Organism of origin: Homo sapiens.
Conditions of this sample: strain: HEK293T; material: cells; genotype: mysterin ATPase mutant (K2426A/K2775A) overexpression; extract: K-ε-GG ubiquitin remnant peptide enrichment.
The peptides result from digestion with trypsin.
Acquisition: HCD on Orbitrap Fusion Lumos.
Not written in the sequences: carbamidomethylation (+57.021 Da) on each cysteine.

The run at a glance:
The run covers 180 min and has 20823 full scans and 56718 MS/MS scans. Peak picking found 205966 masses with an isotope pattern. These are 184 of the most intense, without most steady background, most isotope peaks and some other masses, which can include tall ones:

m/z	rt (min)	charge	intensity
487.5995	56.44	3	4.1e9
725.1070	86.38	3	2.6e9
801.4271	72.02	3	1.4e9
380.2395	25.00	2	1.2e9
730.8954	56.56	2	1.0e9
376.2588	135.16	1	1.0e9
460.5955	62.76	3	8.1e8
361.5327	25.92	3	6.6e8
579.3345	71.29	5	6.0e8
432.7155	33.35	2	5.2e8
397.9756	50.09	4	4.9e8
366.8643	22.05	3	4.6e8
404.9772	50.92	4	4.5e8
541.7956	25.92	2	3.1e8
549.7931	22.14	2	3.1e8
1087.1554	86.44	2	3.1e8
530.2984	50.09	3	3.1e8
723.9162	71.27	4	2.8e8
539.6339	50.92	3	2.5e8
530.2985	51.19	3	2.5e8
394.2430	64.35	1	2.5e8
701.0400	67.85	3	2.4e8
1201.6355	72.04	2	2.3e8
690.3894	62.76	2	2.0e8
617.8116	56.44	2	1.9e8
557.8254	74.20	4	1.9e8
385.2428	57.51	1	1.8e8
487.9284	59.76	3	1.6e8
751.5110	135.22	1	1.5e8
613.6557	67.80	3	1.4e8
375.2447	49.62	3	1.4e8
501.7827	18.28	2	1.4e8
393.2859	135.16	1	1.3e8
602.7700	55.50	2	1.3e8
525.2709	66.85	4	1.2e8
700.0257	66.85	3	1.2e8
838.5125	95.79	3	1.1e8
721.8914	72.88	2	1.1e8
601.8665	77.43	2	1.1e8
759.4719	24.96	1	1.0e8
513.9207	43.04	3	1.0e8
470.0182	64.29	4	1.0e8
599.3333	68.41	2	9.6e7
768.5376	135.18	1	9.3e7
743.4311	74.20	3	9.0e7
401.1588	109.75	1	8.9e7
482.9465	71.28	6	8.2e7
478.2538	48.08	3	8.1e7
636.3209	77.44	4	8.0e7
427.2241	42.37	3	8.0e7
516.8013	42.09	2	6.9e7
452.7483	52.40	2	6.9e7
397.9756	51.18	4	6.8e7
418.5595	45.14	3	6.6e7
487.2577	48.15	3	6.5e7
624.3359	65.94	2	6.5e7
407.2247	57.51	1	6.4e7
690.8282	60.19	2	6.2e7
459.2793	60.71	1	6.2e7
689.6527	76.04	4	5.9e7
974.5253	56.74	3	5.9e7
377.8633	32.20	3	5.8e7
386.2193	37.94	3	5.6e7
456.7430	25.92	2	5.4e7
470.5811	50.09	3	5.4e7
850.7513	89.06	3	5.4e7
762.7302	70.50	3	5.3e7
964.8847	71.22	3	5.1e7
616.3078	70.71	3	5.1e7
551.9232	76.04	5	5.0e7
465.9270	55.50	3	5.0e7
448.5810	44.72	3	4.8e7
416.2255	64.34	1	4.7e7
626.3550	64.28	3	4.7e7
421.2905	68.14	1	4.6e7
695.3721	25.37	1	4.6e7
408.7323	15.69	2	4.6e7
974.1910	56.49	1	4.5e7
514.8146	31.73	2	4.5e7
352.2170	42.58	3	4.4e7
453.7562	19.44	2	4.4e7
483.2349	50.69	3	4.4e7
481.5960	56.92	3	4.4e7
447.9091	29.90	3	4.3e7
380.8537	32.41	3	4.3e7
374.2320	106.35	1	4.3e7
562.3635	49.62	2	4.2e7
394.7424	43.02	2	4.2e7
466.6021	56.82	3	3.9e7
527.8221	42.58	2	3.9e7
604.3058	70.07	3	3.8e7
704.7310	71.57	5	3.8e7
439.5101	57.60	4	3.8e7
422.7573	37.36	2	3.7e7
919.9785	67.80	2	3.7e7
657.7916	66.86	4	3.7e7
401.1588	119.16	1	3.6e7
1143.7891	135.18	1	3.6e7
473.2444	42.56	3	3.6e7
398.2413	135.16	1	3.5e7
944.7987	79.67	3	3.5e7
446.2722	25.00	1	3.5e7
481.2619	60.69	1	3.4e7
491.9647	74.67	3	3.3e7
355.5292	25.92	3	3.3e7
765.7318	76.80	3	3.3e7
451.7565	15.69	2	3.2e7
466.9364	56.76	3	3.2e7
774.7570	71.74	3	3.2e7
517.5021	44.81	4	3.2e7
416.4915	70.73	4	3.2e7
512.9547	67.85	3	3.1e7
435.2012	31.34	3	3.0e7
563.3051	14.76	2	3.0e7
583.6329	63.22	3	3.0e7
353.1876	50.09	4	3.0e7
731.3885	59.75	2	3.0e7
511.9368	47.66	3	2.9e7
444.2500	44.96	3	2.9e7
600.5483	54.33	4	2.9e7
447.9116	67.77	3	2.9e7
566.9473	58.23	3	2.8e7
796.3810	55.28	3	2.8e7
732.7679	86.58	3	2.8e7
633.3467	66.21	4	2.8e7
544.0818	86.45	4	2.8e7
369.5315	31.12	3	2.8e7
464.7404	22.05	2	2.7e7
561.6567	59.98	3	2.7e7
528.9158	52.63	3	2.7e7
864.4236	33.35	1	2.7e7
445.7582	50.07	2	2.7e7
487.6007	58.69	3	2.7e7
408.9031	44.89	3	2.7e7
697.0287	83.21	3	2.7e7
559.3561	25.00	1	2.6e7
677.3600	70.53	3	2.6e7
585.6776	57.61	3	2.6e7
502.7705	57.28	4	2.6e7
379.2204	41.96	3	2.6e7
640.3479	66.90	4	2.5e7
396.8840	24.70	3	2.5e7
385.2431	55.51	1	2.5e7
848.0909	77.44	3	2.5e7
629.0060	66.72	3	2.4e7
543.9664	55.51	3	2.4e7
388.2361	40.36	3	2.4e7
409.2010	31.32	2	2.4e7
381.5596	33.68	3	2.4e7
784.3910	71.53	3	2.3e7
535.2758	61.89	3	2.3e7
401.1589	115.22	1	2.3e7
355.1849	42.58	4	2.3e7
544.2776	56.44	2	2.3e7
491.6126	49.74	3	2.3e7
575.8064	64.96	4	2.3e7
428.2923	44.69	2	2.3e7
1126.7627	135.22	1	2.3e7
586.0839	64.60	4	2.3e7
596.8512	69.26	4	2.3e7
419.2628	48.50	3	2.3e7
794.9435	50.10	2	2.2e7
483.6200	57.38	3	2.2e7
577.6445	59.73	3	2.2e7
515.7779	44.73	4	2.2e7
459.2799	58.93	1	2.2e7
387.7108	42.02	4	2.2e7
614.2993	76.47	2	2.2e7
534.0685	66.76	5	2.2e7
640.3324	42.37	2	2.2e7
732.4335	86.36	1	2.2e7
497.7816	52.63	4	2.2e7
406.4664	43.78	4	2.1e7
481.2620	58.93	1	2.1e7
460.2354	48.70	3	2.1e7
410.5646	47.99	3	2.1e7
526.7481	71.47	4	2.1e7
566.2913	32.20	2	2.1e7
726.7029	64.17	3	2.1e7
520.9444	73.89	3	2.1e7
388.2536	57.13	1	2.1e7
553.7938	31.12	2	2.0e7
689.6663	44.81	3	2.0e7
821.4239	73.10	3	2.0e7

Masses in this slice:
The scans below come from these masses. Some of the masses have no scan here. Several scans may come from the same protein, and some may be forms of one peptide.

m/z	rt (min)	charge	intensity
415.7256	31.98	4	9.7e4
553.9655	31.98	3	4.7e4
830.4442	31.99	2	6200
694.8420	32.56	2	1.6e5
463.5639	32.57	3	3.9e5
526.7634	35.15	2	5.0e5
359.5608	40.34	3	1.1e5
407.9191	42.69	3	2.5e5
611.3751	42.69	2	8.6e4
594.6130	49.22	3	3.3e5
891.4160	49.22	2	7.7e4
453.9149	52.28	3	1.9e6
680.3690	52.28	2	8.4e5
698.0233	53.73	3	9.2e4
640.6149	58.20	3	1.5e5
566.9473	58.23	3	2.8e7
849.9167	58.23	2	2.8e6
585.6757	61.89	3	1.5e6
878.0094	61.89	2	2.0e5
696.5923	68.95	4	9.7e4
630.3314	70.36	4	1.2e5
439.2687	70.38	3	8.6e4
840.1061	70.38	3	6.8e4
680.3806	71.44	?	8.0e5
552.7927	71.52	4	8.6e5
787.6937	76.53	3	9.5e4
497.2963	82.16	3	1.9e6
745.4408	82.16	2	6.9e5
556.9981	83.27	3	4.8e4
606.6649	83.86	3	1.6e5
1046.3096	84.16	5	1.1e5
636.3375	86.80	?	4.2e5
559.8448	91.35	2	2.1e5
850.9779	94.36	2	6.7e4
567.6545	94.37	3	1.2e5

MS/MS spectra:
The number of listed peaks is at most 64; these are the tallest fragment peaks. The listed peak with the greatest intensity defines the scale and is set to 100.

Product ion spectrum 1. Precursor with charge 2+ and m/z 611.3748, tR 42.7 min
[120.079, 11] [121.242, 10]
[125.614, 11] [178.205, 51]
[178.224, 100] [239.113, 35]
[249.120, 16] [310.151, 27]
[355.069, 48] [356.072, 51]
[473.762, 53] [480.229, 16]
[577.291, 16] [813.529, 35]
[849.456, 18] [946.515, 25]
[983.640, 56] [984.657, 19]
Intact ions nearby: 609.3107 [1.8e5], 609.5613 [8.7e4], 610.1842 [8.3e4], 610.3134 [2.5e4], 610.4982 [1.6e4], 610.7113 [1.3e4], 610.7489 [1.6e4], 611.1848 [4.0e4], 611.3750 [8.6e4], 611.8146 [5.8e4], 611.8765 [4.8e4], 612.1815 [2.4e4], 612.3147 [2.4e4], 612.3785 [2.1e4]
Interpreted peaks: 239.11 (b_2); 310.15 (b_3); 813.53 (y_6); 983.64 (y_8)
Candidates: {"THAVLVALK(+114.04)R": "highly likely, 90%"}
Protein: Proteasome subunit alpha type-1 (PSMA1, P25786)

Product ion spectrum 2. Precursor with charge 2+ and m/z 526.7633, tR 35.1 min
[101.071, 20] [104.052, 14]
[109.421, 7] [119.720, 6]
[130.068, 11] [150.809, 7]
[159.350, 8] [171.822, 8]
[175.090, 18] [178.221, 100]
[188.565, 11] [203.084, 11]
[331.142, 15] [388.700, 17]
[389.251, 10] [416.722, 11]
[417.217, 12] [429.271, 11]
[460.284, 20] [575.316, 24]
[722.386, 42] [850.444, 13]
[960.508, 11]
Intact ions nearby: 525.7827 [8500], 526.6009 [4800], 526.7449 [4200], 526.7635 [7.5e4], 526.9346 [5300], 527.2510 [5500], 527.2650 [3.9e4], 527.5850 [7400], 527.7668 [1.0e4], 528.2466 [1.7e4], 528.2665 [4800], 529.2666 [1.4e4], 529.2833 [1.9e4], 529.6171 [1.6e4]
Interpreted peaks: 101.07 (immonium Q); 104.05 (immonium M); 175.09 (a_2); 203.08 (b_2); 331.14 (b_3); 389.25 (y_2); 416.72 (y_6-H2O²⁺); 417.22 (y_6-NH3²⁺); 460.28 (y_3); 575.32 (y_4); 722.39 (y_5); 850.44 (y_6)
Candidates: {"MAQFDAK(+114.04)K": "more likely than not, 80%", "MAQFDAKK(+114.04)": "less likely, 20%"}
Localization is not certain.
Protein: Elongation factor 1-gamma (EEF1G, P26641)

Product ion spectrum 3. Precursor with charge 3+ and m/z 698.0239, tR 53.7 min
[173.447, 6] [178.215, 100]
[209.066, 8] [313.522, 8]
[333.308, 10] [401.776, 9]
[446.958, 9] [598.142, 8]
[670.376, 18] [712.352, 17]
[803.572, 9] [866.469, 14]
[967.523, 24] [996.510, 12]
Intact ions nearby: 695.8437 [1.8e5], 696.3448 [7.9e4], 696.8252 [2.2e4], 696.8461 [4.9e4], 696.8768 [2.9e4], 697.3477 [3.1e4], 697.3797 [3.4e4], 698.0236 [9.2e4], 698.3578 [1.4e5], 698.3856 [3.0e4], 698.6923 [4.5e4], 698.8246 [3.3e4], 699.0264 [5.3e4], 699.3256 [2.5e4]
Interpreted peaks: 670.38 (b_6); 866.47 (y_6); 967.52 (y_7); 996.51 (b_9)
Candidates: {"KALELDPDNETYK(+114.04)SNLK": "highly likely, 85%"}
Protein: Small glutamine-rich tetratricopeptide repeat-containing protein alpha (SGTA, O43765)

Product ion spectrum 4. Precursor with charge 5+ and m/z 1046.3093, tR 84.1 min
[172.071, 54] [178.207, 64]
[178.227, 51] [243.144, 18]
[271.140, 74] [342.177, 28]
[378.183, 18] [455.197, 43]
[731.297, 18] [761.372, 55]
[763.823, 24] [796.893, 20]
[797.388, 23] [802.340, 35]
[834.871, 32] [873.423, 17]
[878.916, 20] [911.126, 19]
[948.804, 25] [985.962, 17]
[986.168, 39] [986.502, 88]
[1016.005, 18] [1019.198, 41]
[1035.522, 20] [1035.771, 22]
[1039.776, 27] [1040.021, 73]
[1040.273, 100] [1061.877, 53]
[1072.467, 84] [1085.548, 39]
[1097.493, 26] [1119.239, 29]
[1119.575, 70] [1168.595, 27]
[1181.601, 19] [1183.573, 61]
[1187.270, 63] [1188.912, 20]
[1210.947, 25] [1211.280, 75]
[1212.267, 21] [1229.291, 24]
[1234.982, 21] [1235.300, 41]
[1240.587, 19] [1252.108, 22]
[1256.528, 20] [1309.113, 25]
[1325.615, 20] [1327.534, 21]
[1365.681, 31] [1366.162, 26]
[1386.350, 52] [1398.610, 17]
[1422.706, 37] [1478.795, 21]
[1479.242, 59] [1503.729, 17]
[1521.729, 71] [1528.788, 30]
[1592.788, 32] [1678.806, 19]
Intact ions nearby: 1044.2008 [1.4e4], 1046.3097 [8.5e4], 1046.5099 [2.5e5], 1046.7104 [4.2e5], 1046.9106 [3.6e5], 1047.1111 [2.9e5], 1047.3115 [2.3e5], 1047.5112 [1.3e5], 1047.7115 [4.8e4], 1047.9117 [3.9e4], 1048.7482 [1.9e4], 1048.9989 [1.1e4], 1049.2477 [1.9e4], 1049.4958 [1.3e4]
Interpreted peaks: none
Candidates: unassigned

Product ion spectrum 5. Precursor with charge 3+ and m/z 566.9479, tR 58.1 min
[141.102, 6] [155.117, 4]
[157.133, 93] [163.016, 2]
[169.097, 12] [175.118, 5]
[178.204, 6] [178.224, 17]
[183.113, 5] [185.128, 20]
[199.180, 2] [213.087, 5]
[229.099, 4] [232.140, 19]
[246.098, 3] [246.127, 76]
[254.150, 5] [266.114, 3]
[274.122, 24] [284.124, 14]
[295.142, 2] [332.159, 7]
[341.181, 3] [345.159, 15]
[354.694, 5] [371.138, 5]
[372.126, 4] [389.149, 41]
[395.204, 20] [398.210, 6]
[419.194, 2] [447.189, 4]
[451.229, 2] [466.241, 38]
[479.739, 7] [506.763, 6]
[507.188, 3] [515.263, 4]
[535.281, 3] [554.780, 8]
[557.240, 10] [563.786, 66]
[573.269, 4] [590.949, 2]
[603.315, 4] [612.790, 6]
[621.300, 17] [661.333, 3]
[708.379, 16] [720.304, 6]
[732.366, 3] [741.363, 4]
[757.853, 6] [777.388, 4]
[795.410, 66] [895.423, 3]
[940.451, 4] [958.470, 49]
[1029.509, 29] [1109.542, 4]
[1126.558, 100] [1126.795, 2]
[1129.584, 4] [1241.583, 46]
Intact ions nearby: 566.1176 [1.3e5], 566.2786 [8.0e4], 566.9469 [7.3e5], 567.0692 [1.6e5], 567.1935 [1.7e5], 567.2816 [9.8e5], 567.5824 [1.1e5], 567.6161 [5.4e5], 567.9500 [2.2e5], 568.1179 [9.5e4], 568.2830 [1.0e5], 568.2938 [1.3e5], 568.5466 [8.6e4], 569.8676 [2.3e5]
Interpreted peaks: 141.10 (PA-CO internal); 157.13 (a_2); 169.10 (PA internal); 175.12 (y_1); 185.13 (b_2); 213.09 (DP internal); 232.14 (y_2); 246.13 (IC-CO internal); 274.12 (IC internal); 284.12 (DPA internal); 332.16 (PAY internal); 345.16 (b_3); 354.69 (y_5²⁺); 389.15 (CID internal); 395.20 (y_3); 398.21 (y_6²⁺); 419.19 (PAYS internal); 447.19 (DPAY internal); 466.24 (y_4); 479.74 (y_7²⁺); 515.26 (y_8²⁺); 554.78 (y_9-H2O²⁺); 563.79 (y_9²⁺); 573.27 (b_5); 612.79 (y_10-NH3²⁺); 621.30 (y_10²⁺); 661.33 (PAYSK(+114.04) internal); 708.38 (y_5); 732.37 (PAYSK(+114.04)A internal); 741.36 (b_7); 757.85 (y_12²⁺); 795.41 (y_6); 940.45 (y_7-H2O); 958.47 (y_7); 1029.51 (y_8); 1109.54 (y_9-NH3); 1126.56 (y_9); 1241.58 (y_10)
Candidates: {"AICIDPAYSK(+114.04)AYGR": "almost certain, 99%"}
Protein: Small glutamine-rich tetratricopeptide repeat-containing protein alpha (SGTA, O43765)

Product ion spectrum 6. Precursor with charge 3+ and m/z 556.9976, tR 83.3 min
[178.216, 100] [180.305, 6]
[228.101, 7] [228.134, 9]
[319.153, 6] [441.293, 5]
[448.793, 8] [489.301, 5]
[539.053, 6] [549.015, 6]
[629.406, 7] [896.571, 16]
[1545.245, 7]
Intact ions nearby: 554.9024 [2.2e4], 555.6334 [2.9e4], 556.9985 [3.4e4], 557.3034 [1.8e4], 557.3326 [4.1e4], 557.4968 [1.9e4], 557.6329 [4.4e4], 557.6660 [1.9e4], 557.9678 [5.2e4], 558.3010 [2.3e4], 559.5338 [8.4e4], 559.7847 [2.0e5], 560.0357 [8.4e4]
Interpreted peaks: 228.13 (b_3); 448.79 (y_7²⁺); 629.41 (y_4); 896.57 (y_7)
Candidates: {"GAVLFGLDPAVIK(+114.04)VR": "about even, 60%"}
Protein: Heat shock 70 kDa protein 12A (HSPA12A, O43301), if the peptide is right

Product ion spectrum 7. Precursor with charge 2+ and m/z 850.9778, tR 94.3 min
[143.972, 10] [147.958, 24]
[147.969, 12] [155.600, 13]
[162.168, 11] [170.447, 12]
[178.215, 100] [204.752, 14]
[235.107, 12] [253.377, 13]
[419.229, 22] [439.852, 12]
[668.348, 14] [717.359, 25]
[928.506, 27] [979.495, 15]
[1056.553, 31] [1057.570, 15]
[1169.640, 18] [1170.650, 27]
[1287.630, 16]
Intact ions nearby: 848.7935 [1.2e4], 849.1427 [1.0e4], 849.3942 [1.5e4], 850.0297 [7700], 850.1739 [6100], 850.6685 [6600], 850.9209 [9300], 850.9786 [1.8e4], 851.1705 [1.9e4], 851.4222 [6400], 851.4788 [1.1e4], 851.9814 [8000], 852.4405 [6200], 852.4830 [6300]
Interpreted peaks: 419.23 (b_4); 668.35 (y_5); 928.51 (y_7); 1056.55 (y_8); 1169.64 (y_9); 1170.65 (b_10)
Candidates: {"LAYAIIQFLHDQLR": "highly likely, 90%"}
Protein: Small glutamine-rich tetratricopeptide repeat-containing protein alpha (SGTA, O43765)

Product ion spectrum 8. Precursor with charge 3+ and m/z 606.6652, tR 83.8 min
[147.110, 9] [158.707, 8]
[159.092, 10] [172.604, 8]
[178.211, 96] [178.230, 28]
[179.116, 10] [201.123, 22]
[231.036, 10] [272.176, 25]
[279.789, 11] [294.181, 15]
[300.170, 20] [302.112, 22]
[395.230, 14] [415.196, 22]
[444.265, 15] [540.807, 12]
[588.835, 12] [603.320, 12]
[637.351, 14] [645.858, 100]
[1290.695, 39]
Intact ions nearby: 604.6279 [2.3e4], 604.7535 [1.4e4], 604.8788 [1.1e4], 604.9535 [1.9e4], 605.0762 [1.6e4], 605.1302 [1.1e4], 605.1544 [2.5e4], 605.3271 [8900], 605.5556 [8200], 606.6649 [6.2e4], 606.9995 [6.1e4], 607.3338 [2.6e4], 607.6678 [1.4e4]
Interpreted peaks: 147.11 (y_1); 159.09 (immonium W); 272.18 (a_2); 294.18 (y_2); 300.17 (b_2); 302.11 (WD internal); 395.23 (y_3); 415.20 (b_3); 637.35 (y_10-NH3²⁺); 645.86 (y_10²⁺); 1290.70 (y_10)
Candidates: {"LWDIPNSK(+114.04)EILTFK": "highly likely, 90%"}
Protein: U3 small nucleolar RNA-associated protein 15 homolog (UTP15, Q8TED0)

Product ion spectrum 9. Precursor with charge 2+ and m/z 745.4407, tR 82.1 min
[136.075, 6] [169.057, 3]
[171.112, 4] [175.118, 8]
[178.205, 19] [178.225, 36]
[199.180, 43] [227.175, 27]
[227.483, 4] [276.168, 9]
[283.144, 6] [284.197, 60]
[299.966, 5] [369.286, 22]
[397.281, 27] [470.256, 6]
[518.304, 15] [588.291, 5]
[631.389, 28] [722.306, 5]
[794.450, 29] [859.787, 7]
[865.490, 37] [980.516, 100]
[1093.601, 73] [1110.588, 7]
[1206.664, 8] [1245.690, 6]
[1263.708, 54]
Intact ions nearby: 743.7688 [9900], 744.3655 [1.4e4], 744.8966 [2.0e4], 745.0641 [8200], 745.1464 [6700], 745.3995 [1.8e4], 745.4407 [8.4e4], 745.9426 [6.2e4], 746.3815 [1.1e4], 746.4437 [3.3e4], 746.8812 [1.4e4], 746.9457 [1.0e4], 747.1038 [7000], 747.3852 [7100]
Interpreted peaks: 136.08 (immonium Y); 171.11 (LG internal); 175.12 (y_1); 199.18 (a_2); 227.18 (b_2); 276.17 (y_2); 284.20 (b_3); 369.29 (a_4); 397.28 (b_4); 518.30 (y_3); 631.39 (y_4); 794.45 (y_5); 865.49 (y_6); 980.52 (y_7); 1093.60 (y_8); 1245.69 (y_10-H2O); 1263.71 (y_10)
Candidates: {"ILGLLDAYLK(+114.04)TR": "almost certain, 99%"}
Protein: Elongation factor 1-gamma (EEF1G, P26641)

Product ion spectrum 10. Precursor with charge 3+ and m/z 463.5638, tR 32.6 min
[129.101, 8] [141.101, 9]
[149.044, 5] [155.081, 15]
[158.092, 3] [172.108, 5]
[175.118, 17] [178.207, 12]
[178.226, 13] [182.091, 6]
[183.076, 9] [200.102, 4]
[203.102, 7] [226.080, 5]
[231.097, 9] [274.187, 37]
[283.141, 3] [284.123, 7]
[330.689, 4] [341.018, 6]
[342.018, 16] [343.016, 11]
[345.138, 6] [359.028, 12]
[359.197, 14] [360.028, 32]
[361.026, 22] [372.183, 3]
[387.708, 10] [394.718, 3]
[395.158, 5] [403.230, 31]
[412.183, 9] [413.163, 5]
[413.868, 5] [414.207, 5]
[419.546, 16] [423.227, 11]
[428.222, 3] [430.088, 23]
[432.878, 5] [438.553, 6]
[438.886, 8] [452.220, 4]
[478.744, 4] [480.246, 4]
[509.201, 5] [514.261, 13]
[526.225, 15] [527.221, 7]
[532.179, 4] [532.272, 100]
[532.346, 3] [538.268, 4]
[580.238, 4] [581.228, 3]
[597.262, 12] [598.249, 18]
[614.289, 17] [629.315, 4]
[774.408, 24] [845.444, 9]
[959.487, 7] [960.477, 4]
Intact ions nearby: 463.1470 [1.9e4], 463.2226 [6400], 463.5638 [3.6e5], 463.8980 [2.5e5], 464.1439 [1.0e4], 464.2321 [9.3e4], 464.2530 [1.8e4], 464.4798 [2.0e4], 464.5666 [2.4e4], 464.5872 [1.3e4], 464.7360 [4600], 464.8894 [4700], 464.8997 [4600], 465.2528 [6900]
Interpreted peaks: 158.09 (y_1-NH3); 172.11 (a_2); 175.12 (y_1); 182.09 (b_2-H2O); 183.08 (b_2-NH3); 200.10 (b_2); 203.10 (TE-CO internal); 231.10 (TE internal); 274.19 (y_2); 283.14 (b_3-H2O); 284.12 (b_3-NH3); 345.14 (TEN internal); 387.71 (y_5²⁺); 403.23 (y_3); 412.18 (b_4-H2O); 413.16 (b_4-NH3); 423.23 (y_6²⁺); 428.22 (NAK(+114.04) internal); 480.25 (y_7²⁺); 514.26 (y_4-H2O); 526.23 (b_5-H2O); 532.27 (y_4); 597.26 (b_6-H2O); 598.25 (b_6-NH3); 774.41 (y_5); 845.44 (y_6); 959.49 (y_7)
Candidates: {"QATENAK(+114.04)EEVR": "almost certain, 99%"}
Protein: Elongation factor 1-gamma (EEF1G, P26641)

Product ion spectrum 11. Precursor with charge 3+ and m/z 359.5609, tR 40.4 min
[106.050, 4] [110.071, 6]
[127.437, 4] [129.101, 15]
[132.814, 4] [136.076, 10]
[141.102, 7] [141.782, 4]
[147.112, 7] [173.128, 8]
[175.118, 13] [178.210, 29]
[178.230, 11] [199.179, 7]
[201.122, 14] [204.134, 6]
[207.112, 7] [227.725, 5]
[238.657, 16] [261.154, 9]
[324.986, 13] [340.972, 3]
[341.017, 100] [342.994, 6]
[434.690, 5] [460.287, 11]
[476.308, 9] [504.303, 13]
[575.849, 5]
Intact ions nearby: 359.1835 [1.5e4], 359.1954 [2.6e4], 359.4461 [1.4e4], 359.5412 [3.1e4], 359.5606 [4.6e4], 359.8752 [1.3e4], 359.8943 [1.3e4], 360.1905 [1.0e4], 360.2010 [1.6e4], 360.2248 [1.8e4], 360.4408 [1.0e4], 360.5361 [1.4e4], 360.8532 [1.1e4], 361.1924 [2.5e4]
Interpreted peaks: none
Candidates: no peptide assigned

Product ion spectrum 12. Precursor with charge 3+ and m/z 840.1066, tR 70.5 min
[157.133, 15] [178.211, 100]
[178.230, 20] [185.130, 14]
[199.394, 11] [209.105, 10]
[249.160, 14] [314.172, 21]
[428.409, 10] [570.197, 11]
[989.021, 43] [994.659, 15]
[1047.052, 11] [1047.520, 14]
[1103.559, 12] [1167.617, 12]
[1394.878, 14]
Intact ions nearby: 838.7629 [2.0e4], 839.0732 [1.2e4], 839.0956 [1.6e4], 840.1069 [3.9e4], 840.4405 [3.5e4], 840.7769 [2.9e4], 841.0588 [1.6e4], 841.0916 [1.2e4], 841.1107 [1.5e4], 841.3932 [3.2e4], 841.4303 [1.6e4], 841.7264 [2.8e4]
Interpreted peaks: 157.13 (a_2); 185.13 (b_2); 314.17 (b_3); 989.02 (y_16²⁺); 1167.62 (y_19²⁺)
Candidates: {"ALELDPDNETYK(+114.04)SNLKIAELK": "less likely, 30%", "ALELDPDNETYKSNLK(+114.04)IAELK": "less likely, 25%"}
Localization is not certain.
Protein: Small glutamine-rich tetratricopeptide repeat-containing protein alpha (SGTA, O43765), if the peptide is right

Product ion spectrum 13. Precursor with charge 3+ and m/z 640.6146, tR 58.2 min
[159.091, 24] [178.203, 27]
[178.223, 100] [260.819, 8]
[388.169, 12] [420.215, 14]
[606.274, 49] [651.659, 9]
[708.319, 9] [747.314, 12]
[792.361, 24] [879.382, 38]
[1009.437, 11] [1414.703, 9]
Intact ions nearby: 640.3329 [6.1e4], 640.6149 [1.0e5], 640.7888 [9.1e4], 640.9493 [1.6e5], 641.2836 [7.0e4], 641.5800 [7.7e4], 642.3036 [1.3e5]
Interpreted peaks: 159.09 (immonium W); 388.17 (y_7-NH3²⁺); 420.22 (y_4); 606.27 (y_6); 792.36 (y_7); 879.38 (y_8)
Candidates: {"ETK(+114.04)EYFESWGESGEK": "highly likely, 90%"}
Protein: Lanosterol 14-alpha demethylase (CYP51A1, Q16850)

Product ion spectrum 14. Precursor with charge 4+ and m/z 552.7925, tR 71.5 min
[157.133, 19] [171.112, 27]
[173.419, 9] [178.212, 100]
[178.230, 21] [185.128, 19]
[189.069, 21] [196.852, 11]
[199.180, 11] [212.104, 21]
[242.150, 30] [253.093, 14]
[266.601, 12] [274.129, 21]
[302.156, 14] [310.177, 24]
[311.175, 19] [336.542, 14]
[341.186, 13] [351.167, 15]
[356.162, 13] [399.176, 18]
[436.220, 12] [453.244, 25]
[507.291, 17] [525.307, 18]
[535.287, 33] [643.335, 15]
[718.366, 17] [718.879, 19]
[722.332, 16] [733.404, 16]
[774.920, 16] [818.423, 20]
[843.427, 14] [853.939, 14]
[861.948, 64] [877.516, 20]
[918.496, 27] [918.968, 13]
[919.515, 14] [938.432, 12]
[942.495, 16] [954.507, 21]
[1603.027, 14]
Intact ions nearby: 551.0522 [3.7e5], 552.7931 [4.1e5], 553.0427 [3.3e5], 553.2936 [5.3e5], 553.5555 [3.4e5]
Interpreted peaks: 189.07 (b_2); 242.15 (GLA internal); 302.16 (b_3); 310.18 (y_2); 643.34 (y_5); 718.37 (y_11²⁺); 774.92 (y_12²⁺); 818.42 (y_13²⁺); 843.43 (y_7); 861.95 (y_14²⁺); 918.50 (y_15²⁺); 942.50 (y_8)
Candidates: {"MGLALSSLNK(+114.04)HVEAVAYYK": "almost certain, 99%"}
Protein: Small glutamine-rich tetratricopeptide repeat-containing protein alpha (SGTA, O43765)

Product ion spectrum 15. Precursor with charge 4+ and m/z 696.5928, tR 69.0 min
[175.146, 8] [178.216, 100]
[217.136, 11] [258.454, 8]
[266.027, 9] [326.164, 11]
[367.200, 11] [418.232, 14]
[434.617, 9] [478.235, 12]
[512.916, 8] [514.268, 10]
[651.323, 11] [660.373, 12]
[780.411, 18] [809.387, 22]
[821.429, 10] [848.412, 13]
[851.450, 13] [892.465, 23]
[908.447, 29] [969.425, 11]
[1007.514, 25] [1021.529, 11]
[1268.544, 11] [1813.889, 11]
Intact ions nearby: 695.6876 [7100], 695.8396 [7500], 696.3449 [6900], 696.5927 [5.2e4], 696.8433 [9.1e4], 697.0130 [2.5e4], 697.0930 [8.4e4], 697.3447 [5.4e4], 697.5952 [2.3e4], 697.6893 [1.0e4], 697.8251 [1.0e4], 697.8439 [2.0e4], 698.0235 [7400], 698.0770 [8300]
Interpreted peaks: 326.16 (y_5²⁺); 367.20 (y_3); 514.27 (y_4); 651.32 (y_5); 821.43 (y_7); 892.47 (y_8); 1021.53 (y_9)
Candidates: {"LK(+114.04)TEGNEQMKVENFEAAVHFYGK": "about even, 50%", "LKTEGNEQMK(+114.04)VENFEAAVHFYGK": "about even, 40%"}
Localization is not certain.
Protein: Small glutamine-rich tetratricopeptide repeat-containing protein alpha (SGTA, O43765)

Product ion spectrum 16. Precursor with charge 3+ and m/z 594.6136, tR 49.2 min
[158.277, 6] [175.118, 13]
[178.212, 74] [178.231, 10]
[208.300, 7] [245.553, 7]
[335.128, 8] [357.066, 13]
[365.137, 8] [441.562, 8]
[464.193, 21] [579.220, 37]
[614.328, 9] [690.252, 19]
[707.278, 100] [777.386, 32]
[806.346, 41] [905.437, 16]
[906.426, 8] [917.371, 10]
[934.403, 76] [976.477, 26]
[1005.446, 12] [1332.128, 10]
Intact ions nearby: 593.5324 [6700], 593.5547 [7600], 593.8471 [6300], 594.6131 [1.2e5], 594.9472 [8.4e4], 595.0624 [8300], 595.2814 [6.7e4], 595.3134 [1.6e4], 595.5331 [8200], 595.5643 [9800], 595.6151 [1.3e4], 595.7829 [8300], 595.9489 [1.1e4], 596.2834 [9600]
Interpreted peaks: 175.12 (y_1); 464.19 (y_3); 579.22 (y_4); 614.33 (b_5); 690.25 (y_5-NH3); 707.28 (y_5); 777.39 (b_6); 806.35 (y_6); 905.44 (b_8); 917.37 (y_8-NH3); 934.40 (y_8); 976.48 (b_9); 1005.45 (y_9)
Candidates: {"SK(+114.04)LGNYAGAVQDCER": "almost certain, 99%"}
Protein: Small glutamine-rich tetratricopeptide repeat-containing protein alpha (SGTA, O43765)

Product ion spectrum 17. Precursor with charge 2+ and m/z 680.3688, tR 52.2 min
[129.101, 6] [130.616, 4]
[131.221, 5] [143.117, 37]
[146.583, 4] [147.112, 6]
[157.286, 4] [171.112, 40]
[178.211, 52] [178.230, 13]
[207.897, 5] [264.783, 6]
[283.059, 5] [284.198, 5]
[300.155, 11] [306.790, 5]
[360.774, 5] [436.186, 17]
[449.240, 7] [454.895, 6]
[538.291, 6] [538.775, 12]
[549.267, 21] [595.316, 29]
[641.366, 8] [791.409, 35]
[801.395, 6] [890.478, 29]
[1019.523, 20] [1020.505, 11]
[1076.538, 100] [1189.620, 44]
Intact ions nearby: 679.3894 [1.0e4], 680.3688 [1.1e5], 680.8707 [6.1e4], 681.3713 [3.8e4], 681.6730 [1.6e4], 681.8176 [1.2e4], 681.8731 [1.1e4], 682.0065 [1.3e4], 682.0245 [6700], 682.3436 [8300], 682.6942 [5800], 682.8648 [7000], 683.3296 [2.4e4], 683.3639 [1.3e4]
Interpreted peaks: 129.10 (y_1-H2O); 143.12 (a_2); 147.11 (y_1); 171.11 (b_2); 284.20 (b_3); 300.16 (LGE internal); 436.19 (y_3); 538.78 (y_8²⁺); 549.27 (y_4); 595.32 (y_9²⁺); 791.41 (y_5); 890.48 (y_6); 1019.52 (y_7); 1076.54 (y_8); 1189.62 (y_9)
Candidates: {"AVLGEVK(+114.04)LCEK": "almost certain, 99%"}
Protein: Elongation factor 1-gamma (EEF1G, P26641)

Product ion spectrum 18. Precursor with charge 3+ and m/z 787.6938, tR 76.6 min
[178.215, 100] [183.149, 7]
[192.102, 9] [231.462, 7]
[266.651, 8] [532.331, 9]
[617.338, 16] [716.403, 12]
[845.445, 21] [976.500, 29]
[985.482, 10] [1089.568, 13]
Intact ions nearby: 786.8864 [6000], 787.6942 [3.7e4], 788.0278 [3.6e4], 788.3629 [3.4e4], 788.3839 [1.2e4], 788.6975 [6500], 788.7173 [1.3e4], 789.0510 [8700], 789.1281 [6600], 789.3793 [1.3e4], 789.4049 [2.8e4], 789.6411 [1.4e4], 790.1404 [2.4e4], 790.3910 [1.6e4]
Interpreted peaks: 617.34 (y_4); 716.40 (y_5); 845.45 (y_6); 1089.57 (y_8)
Candidates: {"YTSEDNASFQEIMEVAK(+114.04)ER": "highly likely, 90%"}
Protein: Splicing factor ESS-2 homolog (ESS2, Q96DF8)

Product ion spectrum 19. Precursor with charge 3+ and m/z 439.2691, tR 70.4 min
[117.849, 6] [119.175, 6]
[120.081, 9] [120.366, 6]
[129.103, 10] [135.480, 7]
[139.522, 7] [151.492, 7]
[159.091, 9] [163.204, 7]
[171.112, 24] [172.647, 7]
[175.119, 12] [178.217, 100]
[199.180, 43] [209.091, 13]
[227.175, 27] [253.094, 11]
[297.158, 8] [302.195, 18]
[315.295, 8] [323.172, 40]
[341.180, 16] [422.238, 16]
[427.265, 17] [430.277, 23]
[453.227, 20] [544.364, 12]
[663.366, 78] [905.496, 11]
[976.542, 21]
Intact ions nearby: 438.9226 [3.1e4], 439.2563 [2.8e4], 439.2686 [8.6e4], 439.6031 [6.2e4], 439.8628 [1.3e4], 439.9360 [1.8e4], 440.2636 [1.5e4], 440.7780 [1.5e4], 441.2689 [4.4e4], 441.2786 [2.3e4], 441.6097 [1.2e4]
Interpreted peaks: 120.08 (immonium F); 175.12 (y_1); 199.18 (a_2); 227.18 (b_2); 427.27 (IAK(+114.04) internal); 453.23 (y_3); 663.37 (y_5); 905.50 (y_6); 976.54 (y_7)
Candidates: {"ILIAK(+114.04)PIMFR": "almost certain, 99%"}
Protein: Ras GTPase-activating protein-binding protein 2 (G3BP2, Q9UN86)

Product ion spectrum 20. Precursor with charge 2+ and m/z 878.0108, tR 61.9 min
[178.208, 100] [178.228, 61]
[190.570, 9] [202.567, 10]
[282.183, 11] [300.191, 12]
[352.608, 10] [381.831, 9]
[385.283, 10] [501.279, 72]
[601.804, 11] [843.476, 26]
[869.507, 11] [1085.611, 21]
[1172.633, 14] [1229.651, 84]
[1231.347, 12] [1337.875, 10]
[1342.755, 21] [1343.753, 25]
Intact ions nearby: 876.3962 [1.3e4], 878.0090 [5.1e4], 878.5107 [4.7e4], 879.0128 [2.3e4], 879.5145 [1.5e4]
Interpreted peaks: 282.18 (b_3-H2O); 300.19 (b_3); 501.28 (y_4); 843.48 (y_7); 869.51 (precursor-NH3²⁺); 1085.61 (y_8); 1172.63 (y_9); 1229.65 (y_10); 1342.76 (y_11); 1343.75 (y_11 M+1)
Candidates: {"LVSLIGSK(+114.04)TQIPTQR": "almost certain, 99%"}
Protein: Proteasome subunit alpha type-1 (PSMA1, P25786)

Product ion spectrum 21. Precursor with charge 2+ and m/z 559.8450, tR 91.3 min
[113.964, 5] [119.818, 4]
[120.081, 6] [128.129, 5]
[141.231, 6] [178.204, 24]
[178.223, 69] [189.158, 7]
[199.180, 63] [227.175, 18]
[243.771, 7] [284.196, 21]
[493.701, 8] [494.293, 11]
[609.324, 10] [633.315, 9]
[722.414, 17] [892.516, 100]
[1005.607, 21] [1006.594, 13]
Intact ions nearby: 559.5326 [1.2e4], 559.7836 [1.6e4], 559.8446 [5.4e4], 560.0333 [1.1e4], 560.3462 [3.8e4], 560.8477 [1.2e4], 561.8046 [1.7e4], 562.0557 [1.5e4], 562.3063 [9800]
Relative to scan 9, the neutral mass is about 371.19 Da lighter. Shared peaks include that scan's b_2 and b_3. Shifted by that mass: scan 9's y_6 to 494.29 (y_4 here), y_7 to 609.32 (y_5 here), y_8 to 722.41 (y_6 here), y_10 to 892.52 (y_8 here).
Interpreted peaks: 199.18 (a_2); 227.18 (b_2); 284.20 (b_3); 494.29 (y_4); 609.32 (y_5); 722.41 (y_6); 892.52 (y_8); 1005.61 (y_9)
Candidates: {"ILGLLDAYLK": "almost certain, 99%"}
Protein: Elongation factor 1-gamma (EEF1G, P26641)

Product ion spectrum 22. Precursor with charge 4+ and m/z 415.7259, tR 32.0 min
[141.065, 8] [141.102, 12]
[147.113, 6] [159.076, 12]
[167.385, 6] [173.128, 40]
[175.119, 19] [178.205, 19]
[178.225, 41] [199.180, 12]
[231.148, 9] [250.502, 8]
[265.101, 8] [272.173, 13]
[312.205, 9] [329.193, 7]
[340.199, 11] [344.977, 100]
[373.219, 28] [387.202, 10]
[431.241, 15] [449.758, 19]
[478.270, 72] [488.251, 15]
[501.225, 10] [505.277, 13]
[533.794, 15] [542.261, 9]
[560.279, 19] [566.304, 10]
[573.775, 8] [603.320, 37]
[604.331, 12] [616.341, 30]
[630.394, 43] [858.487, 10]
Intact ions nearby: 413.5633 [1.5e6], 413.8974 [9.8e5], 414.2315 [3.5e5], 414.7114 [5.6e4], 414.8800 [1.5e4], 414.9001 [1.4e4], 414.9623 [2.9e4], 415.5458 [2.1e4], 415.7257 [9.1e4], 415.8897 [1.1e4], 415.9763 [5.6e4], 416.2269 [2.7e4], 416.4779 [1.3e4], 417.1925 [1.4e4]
Interpreted peaks: 175.12 (y_1); 272.17 (y_2); 329.19 (b_3-H2O); 373.22 (y_3); 478.27 (y_7²⁺); 488.25 (y_4); 533.79 (y_8-NH3²⁺); 560.28 (b_5-NH3); 616.34 (y_5); 858.49 (y_6)
Candidates: {"KFAETQPK(+114.04)KDTPR": "highly likely, 95%"}
Protein: Elongation factor 1-gamma (EEF1G, P26641)

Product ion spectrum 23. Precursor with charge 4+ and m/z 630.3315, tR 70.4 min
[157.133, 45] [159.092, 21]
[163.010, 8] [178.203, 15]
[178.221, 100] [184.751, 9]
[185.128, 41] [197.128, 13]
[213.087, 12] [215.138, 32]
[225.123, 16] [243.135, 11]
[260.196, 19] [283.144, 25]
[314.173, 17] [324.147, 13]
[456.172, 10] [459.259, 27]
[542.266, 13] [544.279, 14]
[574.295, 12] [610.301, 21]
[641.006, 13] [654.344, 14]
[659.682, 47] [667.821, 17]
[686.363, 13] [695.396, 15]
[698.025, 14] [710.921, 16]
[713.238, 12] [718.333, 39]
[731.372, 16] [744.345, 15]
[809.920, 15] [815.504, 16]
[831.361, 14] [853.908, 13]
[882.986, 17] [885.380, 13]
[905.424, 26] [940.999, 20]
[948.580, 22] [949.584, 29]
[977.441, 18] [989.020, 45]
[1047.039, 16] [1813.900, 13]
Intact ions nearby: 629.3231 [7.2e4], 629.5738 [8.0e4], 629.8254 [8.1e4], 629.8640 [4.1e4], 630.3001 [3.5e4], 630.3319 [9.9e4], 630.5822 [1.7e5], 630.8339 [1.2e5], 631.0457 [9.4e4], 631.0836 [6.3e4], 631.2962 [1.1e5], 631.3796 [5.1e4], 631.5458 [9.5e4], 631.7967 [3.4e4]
Interpreted peaks: 157.13 (a_2); 185.13 (b_2); 260.20 (y_2); 314.17 (b_3); 456.17 (PDNE internal); 659.68 (y_16³⁺); 698.03 (y_17³⁺); 710.92 (y_11²⁺); 815.50 (y_6); 882.99 (y_14²⁺); 989.02 (y_16²⁺)
Candidates: {"ALELDPDNETYKSNLK(+114.04)IAELK": "about even, 60%", "ALELDPDNETYKSNLKIAELK(+114.04)": "less likely, 25%"}
Localization is not certain.
Protein: Small glutamine-rich tetratricopeptide repeat-containing protein alpha (SGTA, O43765)

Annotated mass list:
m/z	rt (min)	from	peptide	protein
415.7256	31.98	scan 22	KFAETQPK(+114.04)KDTPR	EEF1G
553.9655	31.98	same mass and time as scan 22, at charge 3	KFAETQPK(+114.04)KDTPR	EEF1G
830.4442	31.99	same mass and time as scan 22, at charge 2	KFAETQPK(+114.04)KDTPR	EEF1G
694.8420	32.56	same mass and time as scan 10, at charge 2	QATENAK(+114.04)EEVR	EEF1G
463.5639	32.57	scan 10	QATENAK(+114.04)EEVR	EEF1G
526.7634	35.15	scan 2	MAQFDAK(+114.04)K (site uncertain)	EEF1G
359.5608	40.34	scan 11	unlabelled	-
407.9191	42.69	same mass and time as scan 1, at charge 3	THAVLVALK(+114.04)R	PSMA1
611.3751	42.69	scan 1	THAVLVALK(+114.04)R	PSMA1
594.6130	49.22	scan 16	SK(+114.04)LGNYAGAVQDCER	SGTA
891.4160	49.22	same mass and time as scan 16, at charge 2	SK(+114.04)LGNYAGAVQDCER	SGTA
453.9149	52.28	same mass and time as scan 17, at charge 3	AVLGEVK(+114.04)LCEK	EEF1G
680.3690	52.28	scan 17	AVLGEVK(+114.04)LCEK	EEF1G
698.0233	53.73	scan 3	KALELDPDNETYK(+114.04)SNLK	SGTA
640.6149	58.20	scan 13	ETK(+114.04)EYFESWGESGEK	CYP51A1
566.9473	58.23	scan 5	AICIDPAYSK(+114.04)AYGR	SGTA
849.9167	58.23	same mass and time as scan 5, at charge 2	AICIDPAYSK(+114.04)AYGR	SGTA
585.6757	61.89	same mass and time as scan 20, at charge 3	LVSLIGSK(+114.04)TQIPTQR	PSMA1
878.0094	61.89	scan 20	LVSLIGSK(+114.04)TQIPTQR	PSMA1
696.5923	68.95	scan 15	LK(+114.04)TEGNEQMKVENFEAAVHFYGK (site uncertain)	SGTA
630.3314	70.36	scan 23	ALELDPDNETYKSNLK(+114.04)IAELK (site uncertain)	SGTA
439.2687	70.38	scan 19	ILIAK(+114.04)PIMFR	G3BP2
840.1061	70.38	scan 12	ALELDPDNETYK(+114.04)SNLKIAELK (only a guess)	SGTA, if the peptide is right
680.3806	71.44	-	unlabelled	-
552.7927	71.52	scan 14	MGLALSSLNK(+114.04)HVEAVAYYK	SGTA
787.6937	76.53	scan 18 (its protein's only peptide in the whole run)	YTSEDNASFQEIMEVAK(+114.04)ER	ESS2 (rests on one peptide)
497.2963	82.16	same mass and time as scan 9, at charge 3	ILGLLDAYLK(+114.04)TR	EEF1G
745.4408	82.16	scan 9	ILGLLDAYLK(+114.04)TR	EEF1G
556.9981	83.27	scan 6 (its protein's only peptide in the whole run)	GAVLFGLDPAVIK(+114.04)VR (uncertain)	HSPA12A, if the peptide is right (rests on one peptide)
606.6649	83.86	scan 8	LWDIPNSK(+114.04)EILTFK	UTP15
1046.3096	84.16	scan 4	unlabelled	-
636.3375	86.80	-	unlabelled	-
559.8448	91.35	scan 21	ILGLLDAYLK	EEF1G
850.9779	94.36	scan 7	LAYAIIQFLHDQLR	SGTA
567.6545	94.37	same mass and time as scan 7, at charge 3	LAYAIIQFLHDQLR	SGTA

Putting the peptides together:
- Scans 1 and 20: 2 peptides of Proteasome subunit alpha type-1 (PSMA1, P25786). These scans cover residues 42-51 and 108-122 of its 263 residues.
- Scans 2, 9, 10, 17, 21 and 22: 6 peptides of Elongation factor 1-gamma (EEF1G, P26641). These scans cover residues 126-136, 138-149 and 202-232 of its 437 residues.
- Scans 3, 5, 7, 14, 15, 16 and 23: 7 peptides of Small glutamine-rich tetratricopeptide repeat-containing protein alpha (SGTA, O43765). These scans cover residues 7-20, 94-116 and 136-205 of its 313 residues. Scan 12 may belong here too.